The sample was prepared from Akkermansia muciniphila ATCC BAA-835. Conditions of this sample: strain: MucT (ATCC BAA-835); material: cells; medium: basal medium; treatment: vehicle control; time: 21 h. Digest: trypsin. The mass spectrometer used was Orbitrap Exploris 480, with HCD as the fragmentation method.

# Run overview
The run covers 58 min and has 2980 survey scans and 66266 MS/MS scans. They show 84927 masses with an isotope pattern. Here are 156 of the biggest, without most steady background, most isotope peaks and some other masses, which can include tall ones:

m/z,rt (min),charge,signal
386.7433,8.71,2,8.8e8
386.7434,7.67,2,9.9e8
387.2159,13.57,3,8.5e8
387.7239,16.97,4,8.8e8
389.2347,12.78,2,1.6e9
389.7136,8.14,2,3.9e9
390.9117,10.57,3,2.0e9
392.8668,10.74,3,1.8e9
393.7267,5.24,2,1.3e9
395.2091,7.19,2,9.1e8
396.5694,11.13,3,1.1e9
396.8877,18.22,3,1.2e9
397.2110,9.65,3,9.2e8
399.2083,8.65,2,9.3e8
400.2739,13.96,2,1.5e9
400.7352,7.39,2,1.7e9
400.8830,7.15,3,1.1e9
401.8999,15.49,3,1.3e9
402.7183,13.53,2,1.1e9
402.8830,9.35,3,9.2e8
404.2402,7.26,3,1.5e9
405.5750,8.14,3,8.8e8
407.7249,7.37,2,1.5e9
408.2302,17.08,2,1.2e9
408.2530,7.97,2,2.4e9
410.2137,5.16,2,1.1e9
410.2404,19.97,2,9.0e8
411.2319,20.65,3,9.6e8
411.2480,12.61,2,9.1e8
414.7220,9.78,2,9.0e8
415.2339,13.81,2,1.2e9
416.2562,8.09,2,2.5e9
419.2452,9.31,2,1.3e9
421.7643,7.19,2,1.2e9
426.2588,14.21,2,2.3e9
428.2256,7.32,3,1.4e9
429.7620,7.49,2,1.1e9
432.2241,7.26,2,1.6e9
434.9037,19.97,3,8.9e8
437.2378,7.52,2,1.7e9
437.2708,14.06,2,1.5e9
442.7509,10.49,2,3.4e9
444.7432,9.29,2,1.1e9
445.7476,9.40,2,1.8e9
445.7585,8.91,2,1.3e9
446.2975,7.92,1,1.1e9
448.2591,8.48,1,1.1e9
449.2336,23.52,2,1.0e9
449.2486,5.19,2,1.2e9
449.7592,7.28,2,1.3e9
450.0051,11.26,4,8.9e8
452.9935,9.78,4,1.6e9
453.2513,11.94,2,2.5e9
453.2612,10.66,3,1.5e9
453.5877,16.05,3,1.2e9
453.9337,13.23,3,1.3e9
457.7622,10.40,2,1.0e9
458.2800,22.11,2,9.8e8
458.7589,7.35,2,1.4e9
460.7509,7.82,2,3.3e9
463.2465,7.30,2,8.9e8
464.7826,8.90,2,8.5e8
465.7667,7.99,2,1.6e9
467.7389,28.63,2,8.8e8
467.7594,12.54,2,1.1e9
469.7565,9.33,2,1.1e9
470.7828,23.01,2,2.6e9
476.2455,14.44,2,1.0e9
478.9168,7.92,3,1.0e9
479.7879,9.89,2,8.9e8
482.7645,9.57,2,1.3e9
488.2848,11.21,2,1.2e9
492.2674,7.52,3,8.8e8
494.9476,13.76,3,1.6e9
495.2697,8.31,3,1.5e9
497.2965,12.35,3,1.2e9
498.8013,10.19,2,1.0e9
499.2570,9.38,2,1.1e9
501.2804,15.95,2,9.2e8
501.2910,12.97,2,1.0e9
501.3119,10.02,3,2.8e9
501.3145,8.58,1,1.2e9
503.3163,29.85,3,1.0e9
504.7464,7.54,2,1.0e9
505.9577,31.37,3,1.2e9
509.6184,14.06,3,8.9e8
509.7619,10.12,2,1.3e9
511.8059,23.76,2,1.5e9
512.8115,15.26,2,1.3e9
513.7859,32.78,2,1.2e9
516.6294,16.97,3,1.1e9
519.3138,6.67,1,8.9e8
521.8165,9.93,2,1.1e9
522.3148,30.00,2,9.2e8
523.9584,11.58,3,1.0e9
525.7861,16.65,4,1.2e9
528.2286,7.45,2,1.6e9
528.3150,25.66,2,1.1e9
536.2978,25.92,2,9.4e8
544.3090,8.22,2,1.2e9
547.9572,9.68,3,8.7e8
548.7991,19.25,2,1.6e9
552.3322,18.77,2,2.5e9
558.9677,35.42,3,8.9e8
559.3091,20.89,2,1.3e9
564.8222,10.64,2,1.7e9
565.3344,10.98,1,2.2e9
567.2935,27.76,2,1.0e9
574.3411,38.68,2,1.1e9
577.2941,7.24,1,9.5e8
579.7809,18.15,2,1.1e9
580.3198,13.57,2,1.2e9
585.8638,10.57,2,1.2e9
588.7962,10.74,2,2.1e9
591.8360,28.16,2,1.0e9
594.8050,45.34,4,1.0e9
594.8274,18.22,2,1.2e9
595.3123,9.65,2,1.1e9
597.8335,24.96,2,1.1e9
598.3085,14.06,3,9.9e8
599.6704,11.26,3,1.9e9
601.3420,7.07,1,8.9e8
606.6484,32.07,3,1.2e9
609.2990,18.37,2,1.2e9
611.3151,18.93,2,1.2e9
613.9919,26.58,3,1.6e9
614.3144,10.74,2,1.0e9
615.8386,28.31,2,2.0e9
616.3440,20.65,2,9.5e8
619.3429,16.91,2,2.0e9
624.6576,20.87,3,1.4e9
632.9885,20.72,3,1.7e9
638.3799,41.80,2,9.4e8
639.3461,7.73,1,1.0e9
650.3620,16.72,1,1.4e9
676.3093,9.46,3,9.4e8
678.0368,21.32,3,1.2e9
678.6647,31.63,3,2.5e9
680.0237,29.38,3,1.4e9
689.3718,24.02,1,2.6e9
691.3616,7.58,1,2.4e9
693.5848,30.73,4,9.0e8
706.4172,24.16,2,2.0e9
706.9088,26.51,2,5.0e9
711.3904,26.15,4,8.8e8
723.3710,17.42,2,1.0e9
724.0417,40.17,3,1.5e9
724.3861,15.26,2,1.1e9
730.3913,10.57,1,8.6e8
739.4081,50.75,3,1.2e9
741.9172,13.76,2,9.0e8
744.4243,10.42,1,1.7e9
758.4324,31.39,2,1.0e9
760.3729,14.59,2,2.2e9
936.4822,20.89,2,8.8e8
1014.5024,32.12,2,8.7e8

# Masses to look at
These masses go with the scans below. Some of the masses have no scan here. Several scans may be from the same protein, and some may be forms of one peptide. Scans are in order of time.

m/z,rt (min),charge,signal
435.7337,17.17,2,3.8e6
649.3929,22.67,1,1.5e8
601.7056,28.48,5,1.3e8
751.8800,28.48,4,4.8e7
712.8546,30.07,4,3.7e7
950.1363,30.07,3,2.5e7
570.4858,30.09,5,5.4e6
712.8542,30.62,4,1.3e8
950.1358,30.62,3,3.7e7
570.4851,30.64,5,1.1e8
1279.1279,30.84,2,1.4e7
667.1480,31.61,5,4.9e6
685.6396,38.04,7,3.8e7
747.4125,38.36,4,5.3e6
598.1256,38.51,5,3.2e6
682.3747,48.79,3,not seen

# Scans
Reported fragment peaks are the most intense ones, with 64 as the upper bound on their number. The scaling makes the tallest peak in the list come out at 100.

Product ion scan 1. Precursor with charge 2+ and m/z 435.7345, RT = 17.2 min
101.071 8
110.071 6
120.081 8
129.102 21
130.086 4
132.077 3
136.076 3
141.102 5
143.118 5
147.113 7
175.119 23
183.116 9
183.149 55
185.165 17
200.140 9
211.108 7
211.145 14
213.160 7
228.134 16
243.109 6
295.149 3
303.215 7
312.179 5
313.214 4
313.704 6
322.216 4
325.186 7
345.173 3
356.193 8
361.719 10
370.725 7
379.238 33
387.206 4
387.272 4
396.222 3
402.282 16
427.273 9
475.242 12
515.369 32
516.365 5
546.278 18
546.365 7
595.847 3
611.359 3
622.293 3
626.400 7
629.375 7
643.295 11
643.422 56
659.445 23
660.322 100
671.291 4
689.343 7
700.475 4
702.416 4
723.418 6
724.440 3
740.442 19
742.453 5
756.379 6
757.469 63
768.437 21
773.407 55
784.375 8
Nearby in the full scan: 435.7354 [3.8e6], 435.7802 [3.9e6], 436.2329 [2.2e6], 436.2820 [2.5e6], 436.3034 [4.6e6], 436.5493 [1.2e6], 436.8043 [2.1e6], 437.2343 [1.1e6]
Fragment ions:
ion	m/z
y5	660.322
y6	773.407
a2	183.149
y1	175.119
y4	546.278
b2	211.145
y3	475.242
y5-17	643.295
b3	325.186
y6-17	756.379
immonium H	110.071
y2	312.179
y6^2+	387.206
immonium Y	136.076
b4	396.222
y2-17	295.149
Shortlist:
1) PLNAYHR | 99%

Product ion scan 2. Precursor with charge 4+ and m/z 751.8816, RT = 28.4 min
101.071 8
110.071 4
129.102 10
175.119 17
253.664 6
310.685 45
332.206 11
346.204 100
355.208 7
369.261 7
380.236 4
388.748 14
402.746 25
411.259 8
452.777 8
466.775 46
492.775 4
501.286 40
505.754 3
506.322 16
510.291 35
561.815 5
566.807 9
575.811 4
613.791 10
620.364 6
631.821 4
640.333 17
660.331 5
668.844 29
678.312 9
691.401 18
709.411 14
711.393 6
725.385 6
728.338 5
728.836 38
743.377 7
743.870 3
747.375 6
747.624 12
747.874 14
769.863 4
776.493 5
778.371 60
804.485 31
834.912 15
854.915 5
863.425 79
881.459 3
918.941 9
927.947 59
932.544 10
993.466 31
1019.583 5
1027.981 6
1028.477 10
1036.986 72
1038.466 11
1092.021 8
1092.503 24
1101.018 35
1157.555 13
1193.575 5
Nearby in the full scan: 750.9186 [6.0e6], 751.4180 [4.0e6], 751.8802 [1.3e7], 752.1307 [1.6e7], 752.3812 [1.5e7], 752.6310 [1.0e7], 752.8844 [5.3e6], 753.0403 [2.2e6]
Fragment ions:
ion	m/z
b6^2+	346.204
y15^2+	863.425
y18^2+	1036.986
y13^2+	778.371
y16^2+	927.947
b8^2+	466.775
b5^2+	310.685
b9-18^2+	501.286
y12^2+	728.836
y19^2+	1101.018
b9^2+	510.291
y17^2+	993.466
b7	804.485
b12^2+	668.844
b7^2+	402.746
y19-17^2+	1092.503
b6	691.401
b11^2+	640.333
y1	175.119
b4	506.322
y14^2+	834.912
y5	709.411
precursor-17^4+ M+1	747.874
y20^2+	1157.555
precursor-17^4+	747.624
b8	932.544
y10^2+	613.791
y18-17^2+	1028.477
y11^2+	678.312
y16-18^2+	918.941
b10-18^2+	566.807
immonium Q	101.071
b3	369.261
y5^2+	355.208
b13^2+	725.385
b4^2+	253.664
b5	620.364
y18-18^2+	1027.981
precursor-18^4+	747.375
b12-17^2+	660.331
a7	776.493
b9	1019.583
y15-17^2+	854.915
b10^2+	575.811
immonium H	110.071
b11-17^2+	631.821
y13-17^2+	769.863
y7	881.459
y8^2+	505.754
Shortlist:
1) RLVHNALQSMEGIVTESEEGDSRYKR | 99%

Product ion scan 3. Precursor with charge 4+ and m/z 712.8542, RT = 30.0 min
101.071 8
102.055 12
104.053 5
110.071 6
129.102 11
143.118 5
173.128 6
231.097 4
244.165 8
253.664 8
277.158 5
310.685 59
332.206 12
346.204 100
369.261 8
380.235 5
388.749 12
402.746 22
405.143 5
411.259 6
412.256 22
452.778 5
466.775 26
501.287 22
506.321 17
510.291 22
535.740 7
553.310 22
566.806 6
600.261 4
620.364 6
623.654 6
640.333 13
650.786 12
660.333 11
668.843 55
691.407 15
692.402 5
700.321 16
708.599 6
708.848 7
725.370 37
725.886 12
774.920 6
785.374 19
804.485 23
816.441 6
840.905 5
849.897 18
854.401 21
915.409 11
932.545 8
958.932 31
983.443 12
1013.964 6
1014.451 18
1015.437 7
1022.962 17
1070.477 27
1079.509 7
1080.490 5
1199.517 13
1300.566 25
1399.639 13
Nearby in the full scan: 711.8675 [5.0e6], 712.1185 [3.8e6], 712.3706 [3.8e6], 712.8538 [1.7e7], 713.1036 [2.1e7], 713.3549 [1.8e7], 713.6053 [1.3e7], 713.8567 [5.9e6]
Relative to scan 2, the neutral mass is about 156.11 Da lighter. The peaks in common include scan 2's b6^2+, b7, b7^2+, b8, b8^2+, b9^2+, b11^2+ and b12^2+. Shifted by that mass, divided by the ion's charge: that scan's y5 to 553.310 (y4 here), y5^2+ to 277.158 (y4^2+ here), y10^2+ to 535.740 (y9^2+ here), y11^2+ to 600.261 (y10^2+ here), y12^2+ to 650.786 (y11^2+ here).
Fragment ions:
ion	m/z
b6^2+	346.204
b5^2+	310.685
b12^2+	668.843
y17^2+	958.932
y9	1070.477
b8^2+	466.775
y11	1300.566
b7	804.485
y4	553.310
b7^2+	402.746
b9^2+	510.291
b9-18^2+	501.287
y7	854.401
y14^2+	785.374
y18-17^2+	1014.451
y15^2+	849.897
b4	506.321
y18^2+	1022.962
y12^2+	700.321
b6	691.407
y10	1199.517
b11^2+	640.333
y12	1399.639
y11^2+	650.786
y8	983.443
immonium E	102.055
y16^2+	915.409
y1-18	129.102
b12-17^2+	660.333
b8	932.545
b3	369.261
b4^2+	253.664
immonium Q	101.071
precursor-17^4+ M+1	708.848
y9^2+	535.740
y19^2+	1079.509
immonium H	110.071
b10-18^2+	566.806
b5	620.364
y18-18^2+	1013.964
b15-18^2+	816.441
precursor-17^4+	708.599
b14^2+	774.920
SMEG internal	405.143
immonium M	104.053
y4^2+	277.158
TE internal	231.097
y10^2+	600.261
Shortlist:
1) RLVHNALQSMEGIVTESEEGDSRYK | 99%

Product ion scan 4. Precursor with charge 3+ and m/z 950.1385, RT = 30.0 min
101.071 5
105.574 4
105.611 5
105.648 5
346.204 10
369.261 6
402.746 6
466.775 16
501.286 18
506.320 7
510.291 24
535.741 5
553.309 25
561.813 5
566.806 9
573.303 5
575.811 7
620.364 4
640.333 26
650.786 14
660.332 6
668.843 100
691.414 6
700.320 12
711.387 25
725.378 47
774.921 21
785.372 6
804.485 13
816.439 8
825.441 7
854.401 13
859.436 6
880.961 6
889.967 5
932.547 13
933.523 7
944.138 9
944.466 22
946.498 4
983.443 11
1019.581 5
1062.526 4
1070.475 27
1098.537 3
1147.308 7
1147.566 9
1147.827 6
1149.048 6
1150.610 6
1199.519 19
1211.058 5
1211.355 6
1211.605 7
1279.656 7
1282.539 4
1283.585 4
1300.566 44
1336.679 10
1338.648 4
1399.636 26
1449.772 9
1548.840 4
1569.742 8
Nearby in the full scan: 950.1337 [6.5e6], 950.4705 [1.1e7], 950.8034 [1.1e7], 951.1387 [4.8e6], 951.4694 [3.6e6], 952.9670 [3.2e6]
Same neutral mass as scan 3, at another charge and at about the same time. The peaks in common include that scan's y9, y9^2+, y10, y11, y11^2+, y12, y12^2+ and y14^2+.
Fragment ions:
ion	m/z
b12^2+	668.843
y11	1300.566
y9	1070.475
b11^2+	640.333
y12	1399.636
y4	553.309
b9^2+	510.291
precursor-17^3+	944.466
b14^2+	774.921
y10	1199.519
b9-18^2+	501.286
b8^2+	466.775
y11^2+	650.786
b7	804.485
b8	932.547
y7	854.401
y12^2+	700.320
y8	983.443
b12	1336.679
b6^2+	346.204
b10-18^2+	566.806
b13	1449.772
precursor-18^3+	944.138
b15-18^2+	816.439
y14	1569.742
b11	1279.656
b15^2+	825.441
b10^2+	575.811
b4	506.320
b10	1150.610
b12-17^2+	660.332
b3	369.261
b16-18^2+	880.961
y14^2+	785.372
b7^2+	402.746
y9^2+	535.741
b16^2+	889.967
immonium Q	101.071
b9	1019.581
b14	1548.840
b5	620.364
b19^2+	1062.526
Shortlist:
1) RLVHNALQSMEGIVTESEEGDSRYK | 99%

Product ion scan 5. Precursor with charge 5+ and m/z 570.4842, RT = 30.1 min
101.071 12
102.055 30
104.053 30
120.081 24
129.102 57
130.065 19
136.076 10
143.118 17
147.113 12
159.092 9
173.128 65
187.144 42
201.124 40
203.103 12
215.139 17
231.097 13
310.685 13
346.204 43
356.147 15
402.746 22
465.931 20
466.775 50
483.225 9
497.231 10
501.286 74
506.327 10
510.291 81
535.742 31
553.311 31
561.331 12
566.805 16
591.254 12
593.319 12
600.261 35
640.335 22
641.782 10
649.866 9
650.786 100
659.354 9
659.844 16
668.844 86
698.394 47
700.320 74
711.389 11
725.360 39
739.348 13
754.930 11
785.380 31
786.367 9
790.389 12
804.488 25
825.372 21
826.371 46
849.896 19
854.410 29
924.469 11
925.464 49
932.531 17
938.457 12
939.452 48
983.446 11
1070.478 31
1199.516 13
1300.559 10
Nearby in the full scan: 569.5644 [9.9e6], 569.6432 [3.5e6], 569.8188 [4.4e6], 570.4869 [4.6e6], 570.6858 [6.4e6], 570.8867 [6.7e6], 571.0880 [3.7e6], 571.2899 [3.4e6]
Same neutral mass as scan 3, in a different charge state and at about the same time. Shared peaks include that scan's y9^2+, y10, y10^2+, y11, y11^2+, y12^2+, y14^2+ and y15^2+.
Fragment ions:
ion	m/z
y11^2+	650.786
b12^2+	668.844
b9^2+	510.291
y12^2+	700.320
b9-18^2+	501.286
VT-28 internal	173.128
y1-18	129.102
b8^2+	466.775
b6^2+	346.204
VT internal	201.124
y6	725.360
y10^2+	600.261
y9	1070.478
y14^2+	785.380
y4	553.311
y9^2+	535.742
immonium M	104.053
immonium E	102.055
y7	854.410
b7	804.488
b11^2+	640.335
b7^2+	402.746
y15^2+	849.896
b10-18^2+	566.805
b12-18^2+	659.844
b5^2+	310.685
y10	1199.516
TE internal	231.097
y10-18^2+	591.254
y1	147.113
immonium Q	101.071
TE-28 internal	203.103
y8	983.446
b17-18^2+	924.469
b4	506.327
y11	1300.559
immonium Y	136.076
y11-18^2+	641.782
y8-18^2+	483.225
Shortlist:
1) RLVHNALQSMEGIVTESEEGDSRYK | 99%

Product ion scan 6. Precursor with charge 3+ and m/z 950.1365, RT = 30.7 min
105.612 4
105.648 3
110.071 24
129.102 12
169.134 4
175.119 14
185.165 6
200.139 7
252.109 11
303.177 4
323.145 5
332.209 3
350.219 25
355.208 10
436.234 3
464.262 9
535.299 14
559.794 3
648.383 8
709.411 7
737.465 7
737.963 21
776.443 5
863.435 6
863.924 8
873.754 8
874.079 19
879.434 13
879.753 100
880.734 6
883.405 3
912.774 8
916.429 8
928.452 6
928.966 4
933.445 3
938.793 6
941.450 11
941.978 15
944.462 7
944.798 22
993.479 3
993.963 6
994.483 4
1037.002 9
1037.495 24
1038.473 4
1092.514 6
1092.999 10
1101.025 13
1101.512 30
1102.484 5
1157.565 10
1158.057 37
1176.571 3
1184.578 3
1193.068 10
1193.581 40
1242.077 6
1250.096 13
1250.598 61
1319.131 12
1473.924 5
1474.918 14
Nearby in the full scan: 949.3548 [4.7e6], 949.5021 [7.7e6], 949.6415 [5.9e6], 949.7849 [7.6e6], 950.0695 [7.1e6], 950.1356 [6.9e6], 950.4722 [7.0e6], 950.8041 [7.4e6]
Against scan 2, this peptide measures about 156.11 Da lighter. Shared peaks include that scan's y1, y5, y5^2+, y15^2+ and y20^2+. Shifted by that mass: that scan's b4 to 350.219 (b3 here), b5 to 464.262 (b4 here), b6 to 535.299 (b5 here), b7 to 648.383 (b6 here), b8 to 776.443 (b7 here).
Fragment ions:
ion	m/z
b3	350.219
immonium H	110.071
precursor-17^3+ M+1	944.798
b5	535.299
y1	175.119
y22^2+	1250.096
y5^2+	355.208
y21^2+	1193.068
y20^2+	1157.565
b4	464.262
b6	648.383
precursor-17^3+	944.462
y5	709.411
a2	185.165
y15^2+	863.435
b7	776.443
HNA internal	323.145
y4-17^2+	303.177
b3-18	332.209
HNAL internal	436.234
Shortlist:
1) LVHNALQSMEGIVTESEEGDSRYKR | 90%

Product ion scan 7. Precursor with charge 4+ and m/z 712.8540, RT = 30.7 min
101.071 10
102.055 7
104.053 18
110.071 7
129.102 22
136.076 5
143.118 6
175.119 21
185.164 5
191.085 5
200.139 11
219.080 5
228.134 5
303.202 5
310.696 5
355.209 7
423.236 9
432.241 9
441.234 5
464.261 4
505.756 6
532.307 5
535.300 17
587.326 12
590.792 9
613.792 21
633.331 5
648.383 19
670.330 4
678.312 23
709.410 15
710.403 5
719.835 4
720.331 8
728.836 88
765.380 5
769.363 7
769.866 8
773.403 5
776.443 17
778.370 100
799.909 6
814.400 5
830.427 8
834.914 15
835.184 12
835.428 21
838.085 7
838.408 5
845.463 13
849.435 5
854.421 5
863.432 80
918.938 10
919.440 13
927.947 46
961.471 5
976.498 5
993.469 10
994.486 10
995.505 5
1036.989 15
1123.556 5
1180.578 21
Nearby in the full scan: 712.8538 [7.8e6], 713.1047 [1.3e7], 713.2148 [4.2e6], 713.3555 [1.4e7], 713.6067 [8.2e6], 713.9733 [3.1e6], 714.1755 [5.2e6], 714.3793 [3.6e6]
Same neutral mass as scan 6, in a different charge state and at about the same time. Shared peaks include scan 6's b4, b5, b6, b7, y1, y5, y5^2+ and y15^2+.
Fragment ions:
ion	m/z
y13^2+	778.370
y12^2+	728.836
y15^2+	863.432
y16^2+	927.947
y11^2+	678.312
y10^2+	613.792
b11	1180.578
y1	175.119
b6	648.383
immonium M	104.053
b5	535.300
b7	776.443
y14^2+	834.914
y5	709.410
y18^2+	1036.989
b8-18	845.463
y16-17^2+	919.440
y17^2+	993.469
y16-18^2+	918.938
immonium Q	101.071
b11^2+	590.792
b8-18^2+	423.236
b8^2+	432.241
y13-17^2+	769.866
y12-17^2+	720.331
y5^2+	355.209
immonium H	110.071
immonium E	102.055
y13-18^2+	769.363
y8^2+	505.756
b9-18	976.498
immonium Y	136.076
y7^2+	441.234
y15-18^2+	854.421
b10	1123.556
SM internal	219.080
SM-28 internal	191.085
a2	185.164
b4	464.261
y12-18^2+	719.835
Shortlist:
1) LVHNALQSMEGIVTESEEGDSRYKR | 99%

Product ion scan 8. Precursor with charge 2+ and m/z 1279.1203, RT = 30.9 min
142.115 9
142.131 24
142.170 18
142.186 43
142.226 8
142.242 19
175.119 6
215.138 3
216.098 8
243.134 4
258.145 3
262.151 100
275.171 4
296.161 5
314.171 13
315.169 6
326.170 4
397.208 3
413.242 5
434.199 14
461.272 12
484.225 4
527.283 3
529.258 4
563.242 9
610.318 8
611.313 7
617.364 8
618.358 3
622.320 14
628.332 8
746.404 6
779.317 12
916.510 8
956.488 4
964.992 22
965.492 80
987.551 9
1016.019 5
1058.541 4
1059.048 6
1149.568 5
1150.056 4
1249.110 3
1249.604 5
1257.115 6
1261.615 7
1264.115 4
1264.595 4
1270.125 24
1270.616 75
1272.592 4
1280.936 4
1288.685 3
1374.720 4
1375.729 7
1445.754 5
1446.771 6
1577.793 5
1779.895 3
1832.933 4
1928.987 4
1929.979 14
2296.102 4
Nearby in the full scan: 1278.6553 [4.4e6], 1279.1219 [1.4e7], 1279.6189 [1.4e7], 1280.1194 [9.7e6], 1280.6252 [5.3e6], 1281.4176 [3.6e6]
Relative to scan 5, the neutral mass is about 291.16 Da lighter. Shifted by that mass: that scan's y4 to 262.151 (y2 here), y6 to 434.199 (y4 here), y7 to 563.242 (y5 here), y9 to 779.317 (y7 here).
Fragment ions:
ion	m/z
y2	262.151
precursor-17^2+	1270.616
precursor-18^2+	1270.125
y4	434.199
y7	779.317
y5	563.242
y1	175.119
b21	2296.102
Shortlist:
1) RLVHNALQSMEGIVTESEEGDSR | 60%
Likely co-fragmented peptide: EIAVNTPPSAMASSNVAGLEGVSVQK, charge 2, m/z 1278.66; its peaks: b2 243.134, y2 275.171, b3 314.171, b4 413.242, y4 461.272, b5 527.283, y6 617.364, b6 628.332, y7 746.404, y9 916.510, y10 987.551, y14 1374.720, y15 1445.754, y20 1928.987

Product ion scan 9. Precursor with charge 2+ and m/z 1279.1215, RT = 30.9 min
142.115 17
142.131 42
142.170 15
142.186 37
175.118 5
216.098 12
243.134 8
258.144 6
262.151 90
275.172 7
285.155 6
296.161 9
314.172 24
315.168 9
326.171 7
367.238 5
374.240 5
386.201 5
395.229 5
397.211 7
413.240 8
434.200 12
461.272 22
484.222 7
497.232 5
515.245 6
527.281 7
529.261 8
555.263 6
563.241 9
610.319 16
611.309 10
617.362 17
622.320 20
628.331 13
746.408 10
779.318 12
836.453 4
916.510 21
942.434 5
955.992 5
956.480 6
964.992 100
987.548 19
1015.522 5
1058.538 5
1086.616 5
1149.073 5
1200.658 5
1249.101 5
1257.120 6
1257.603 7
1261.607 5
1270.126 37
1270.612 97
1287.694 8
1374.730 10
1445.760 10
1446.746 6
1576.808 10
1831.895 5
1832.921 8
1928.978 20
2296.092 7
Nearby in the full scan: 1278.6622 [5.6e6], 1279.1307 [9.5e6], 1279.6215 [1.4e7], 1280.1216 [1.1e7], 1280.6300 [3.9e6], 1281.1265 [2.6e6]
Against scan 5, the neutral mass is about 291.16 Da lighter. Shifted by that mass: that scan's y4 to 262.151 (y2 here), y6 to 434.200 (y4 here), y7 to 563.241 (y5 here), y9 to 779.318 (y7 here).
Fragment ions:
ion	m/z
precursor-17^2+	1270.612
y2	262.151
precursor-18^2+	1270.126
y4	434.200
y7	779.318
y5	563.241
b21	2296.092
y1	175.118
Shortlist:
1) RLVHNALQSMEGIVTESEEGDSR | 60%
Likely co-fragmented peptide: EIAVNTPPSAMASSNVAGLEGVSVQK, charge 2, m/z 1278.66; its peaks: b2 243.134, y2 275.172, b3 314.172, y3 374.240, b4 413.240, y4 461.272, b5 527.281, y6 617.362, b6 628.331, y7 746.408, y9 916.510, y10 987.548, y11 1086.616, y12 1200.658, y13 1287.694, y14 1374.730, y15 1445.760, y16 1576.808, y20 1928.978

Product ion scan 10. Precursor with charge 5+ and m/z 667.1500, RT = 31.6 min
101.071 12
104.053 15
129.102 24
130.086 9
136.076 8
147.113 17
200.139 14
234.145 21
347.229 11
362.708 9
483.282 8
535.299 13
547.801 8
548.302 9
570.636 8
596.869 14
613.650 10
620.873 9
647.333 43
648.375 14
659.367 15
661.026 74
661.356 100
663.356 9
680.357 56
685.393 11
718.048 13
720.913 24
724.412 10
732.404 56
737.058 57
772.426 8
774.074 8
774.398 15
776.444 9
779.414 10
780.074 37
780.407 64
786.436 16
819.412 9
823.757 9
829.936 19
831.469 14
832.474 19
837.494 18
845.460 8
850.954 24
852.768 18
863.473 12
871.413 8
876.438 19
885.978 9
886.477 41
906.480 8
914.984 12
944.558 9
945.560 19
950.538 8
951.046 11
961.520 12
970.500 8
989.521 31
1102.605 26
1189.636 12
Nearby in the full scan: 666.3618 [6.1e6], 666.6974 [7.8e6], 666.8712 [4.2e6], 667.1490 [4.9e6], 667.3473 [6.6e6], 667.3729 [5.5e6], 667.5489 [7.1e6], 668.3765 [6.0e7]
Against scan 6, the neutral mass is about 483.33 Da heavier. Shared peaks include scan 6's b5, b6 and b7. Moved by the same mass, divided by the ion's charge: that scan's y5^2+ to 596.869 (y9^2+ here).
Fragment ions:
ion	m/z
y20^3+ M+1	780.407
y19^3+	737.058
y17^3+	680.357
b12^2+	647.333
y20^3+	780.074
y22^3+	852.768
immonium M	104.053
b6	648.375
y9^2+	596.869
y18^3+	718.048
b5	535.299
b8	863.473
immonium Q	101.071
y15^3+	613.650
b7	776.444
y21^3+	823.757
b8-18	845.460
y16^2+	970.500
immonium Y	136.076
y14^3+	570.636
Shortlist:
1) LVHNALQSMEGIVTESEEGDSRYKRITIR | 90%

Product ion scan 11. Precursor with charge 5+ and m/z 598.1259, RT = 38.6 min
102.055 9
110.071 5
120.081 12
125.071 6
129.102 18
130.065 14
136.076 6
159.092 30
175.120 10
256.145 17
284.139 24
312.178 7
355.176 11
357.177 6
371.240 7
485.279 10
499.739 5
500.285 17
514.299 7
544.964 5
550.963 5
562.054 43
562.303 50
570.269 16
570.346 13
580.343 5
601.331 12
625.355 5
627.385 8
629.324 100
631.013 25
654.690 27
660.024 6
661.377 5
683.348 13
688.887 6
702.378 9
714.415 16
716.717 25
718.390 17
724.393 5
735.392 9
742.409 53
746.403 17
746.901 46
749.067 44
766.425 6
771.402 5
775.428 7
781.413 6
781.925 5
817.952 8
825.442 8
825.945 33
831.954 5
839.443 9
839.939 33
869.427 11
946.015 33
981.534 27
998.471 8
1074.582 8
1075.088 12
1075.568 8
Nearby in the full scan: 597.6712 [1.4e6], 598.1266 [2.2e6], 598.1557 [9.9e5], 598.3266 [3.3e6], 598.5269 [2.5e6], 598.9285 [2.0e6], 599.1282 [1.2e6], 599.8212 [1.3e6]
Fragment ions:
ion	m/z
b5	629.324
b6	742.409
y18^3+	749.067
y15^2+	946.015
immonium W	159.092
y16^3+	654.690
y16^2+	981.534
y17^3+	716.717
y15^3+	631.013
PW internal	284.139
b4	500.285
PW-28 internal	256.145
a6	714.415
y4	570.269
y5	683.348
y17^2+ M+1	1075.088
a5	601.331
y6	869.427
PWA internal	355.176
y1	175.120
immonium E	102.055
y7	998.471
y17^2+	1074.582
y2	312.178
b3	371.240
immonium H	110.071
b6-18	724.393
y7^2+	499.739
Shortlist:
1) RTLEELPWAPADRLVLKEWLEEHR | 99%

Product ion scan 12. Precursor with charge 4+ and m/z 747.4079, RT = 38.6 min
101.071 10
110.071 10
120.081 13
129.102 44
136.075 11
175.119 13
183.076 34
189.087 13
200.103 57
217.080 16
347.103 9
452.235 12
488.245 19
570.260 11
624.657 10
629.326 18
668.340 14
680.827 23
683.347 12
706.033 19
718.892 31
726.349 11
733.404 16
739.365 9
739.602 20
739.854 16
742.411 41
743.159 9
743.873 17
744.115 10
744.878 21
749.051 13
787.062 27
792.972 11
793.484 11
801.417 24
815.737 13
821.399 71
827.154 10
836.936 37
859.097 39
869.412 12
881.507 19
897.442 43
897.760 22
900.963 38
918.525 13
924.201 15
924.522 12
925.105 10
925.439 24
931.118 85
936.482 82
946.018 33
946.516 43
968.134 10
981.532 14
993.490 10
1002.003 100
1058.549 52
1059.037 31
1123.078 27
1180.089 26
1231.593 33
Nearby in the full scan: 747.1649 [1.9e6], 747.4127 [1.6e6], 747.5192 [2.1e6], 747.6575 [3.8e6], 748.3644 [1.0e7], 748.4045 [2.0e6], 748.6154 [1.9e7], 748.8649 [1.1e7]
The same neutral mass as scan 11, at another charge and at about the same time. The peaks in common include scan 11's b5, b6, y1, y4, y5, y15^2+ and y16^2+.
Fragment ions:
ion	m/z
y15^2+ M+1	946.516
b6	742.411
y15^2+	946.018
b5	629.326
y16^2+	981.532
y1	175.119
y5	683.347
y4	570.260
immonium H	110.071
Shortlist:
1) RTLEELPWAPADRLVLKEWLEEHR | 90%

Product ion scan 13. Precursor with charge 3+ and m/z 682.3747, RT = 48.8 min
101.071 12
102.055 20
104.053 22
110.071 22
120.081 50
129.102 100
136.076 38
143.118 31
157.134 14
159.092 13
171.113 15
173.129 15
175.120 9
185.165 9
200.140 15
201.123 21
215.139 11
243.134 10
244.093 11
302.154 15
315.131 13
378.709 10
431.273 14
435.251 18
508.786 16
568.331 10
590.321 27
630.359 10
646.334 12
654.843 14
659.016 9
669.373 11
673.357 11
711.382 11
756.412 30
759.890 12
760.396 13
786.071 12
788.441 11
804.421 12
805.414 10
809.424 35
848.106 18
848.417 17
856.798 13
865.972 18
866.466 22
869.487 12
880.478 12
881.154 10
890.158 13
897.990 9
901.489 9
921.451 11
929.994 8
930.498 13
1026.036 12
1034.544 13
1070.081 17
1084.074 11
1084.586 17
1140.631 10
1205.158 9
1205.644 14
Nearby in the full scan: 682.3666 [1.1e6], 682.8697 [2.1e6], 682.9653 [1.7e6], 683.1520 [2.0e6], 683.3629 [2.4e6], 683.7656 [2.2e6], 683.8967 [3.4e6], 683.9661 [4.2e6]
Fragment ions: nothing assigned
Shortlist: no peptide assigned

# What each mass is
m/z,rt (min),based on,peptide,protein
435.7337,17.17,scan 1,PLNAYHR,KH domain-containing protein (A0A2N8HZ16)
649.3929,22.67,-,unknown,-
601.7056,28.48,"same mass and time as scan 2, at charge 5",RLVHNALQSMEGIVTESEEGDSRYKR,KH domain-containing protein (A0A2N8HZ16)
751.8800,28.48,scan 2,RLVHNALQSMEGIVTESEEGDSRYKR,KH domain-containing protein (A0A2N8HZ16)
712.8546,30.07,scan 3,RLVHNALQSMEGIVTESEEGDSRYK,KH domain-containing protein (A0A2N8HZ16)
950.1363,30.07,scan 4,RLVHNALQSMEGIVTESEEGDSRYK,KH domain-containing protein (A0A2N8HZ16)
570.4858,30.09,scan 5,RLVHNALQSMEGIVTESEEGDSRYK,KH domain-containing protein (A0A2N8HZ16)
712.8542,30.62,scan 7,LVHNALQSMEGIVTESEEGDSRYKR,KH domain-containing protein (A0A2N8HZ16)
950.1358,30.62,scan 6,LVHNALQSMEGIVTESEEGDSRYKR,KH domain-containing protein (A0A2N8HZ16)
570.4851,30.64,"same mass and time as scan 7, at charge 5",LVHNALQSMEGIVTESEEGDSRYKR,KH domain-containing protein (A0A2N8HZ16)
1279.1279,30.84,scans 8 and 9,RLVHNALQSMEGIVTESEEGDSR (uncertain),"KH domain-containing protein (A0A2N8HZ16), if the peptide is right"
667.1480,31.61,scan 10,LVHNALQSMEGIVTESEEGDSRYKRITIR,KH domain-containing protein (A0A2N8HZ16)
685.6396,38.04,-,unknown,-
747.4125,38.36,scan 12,RTLEELPWAPADRLVLKEWLEEHR,8-oxo-dGTP diphosphatase (B2ULQ1)
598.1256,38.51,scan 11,RTLEELPWAPADRLVLKEWLEEHR,8-oxo-dGTP diphosphatase (B2ULQ1)
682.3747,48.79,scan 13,unknown,-

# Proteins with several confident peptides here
- Scans 1, 2, 3, 4, 5, 6, 7 and 10: 5 peptides of KH domain-containing protein (CXT95_09190, A0A2N8HZ16). These scans cover residues 111-147 of its 149 residues. Scans 8 and 9 may belong here too.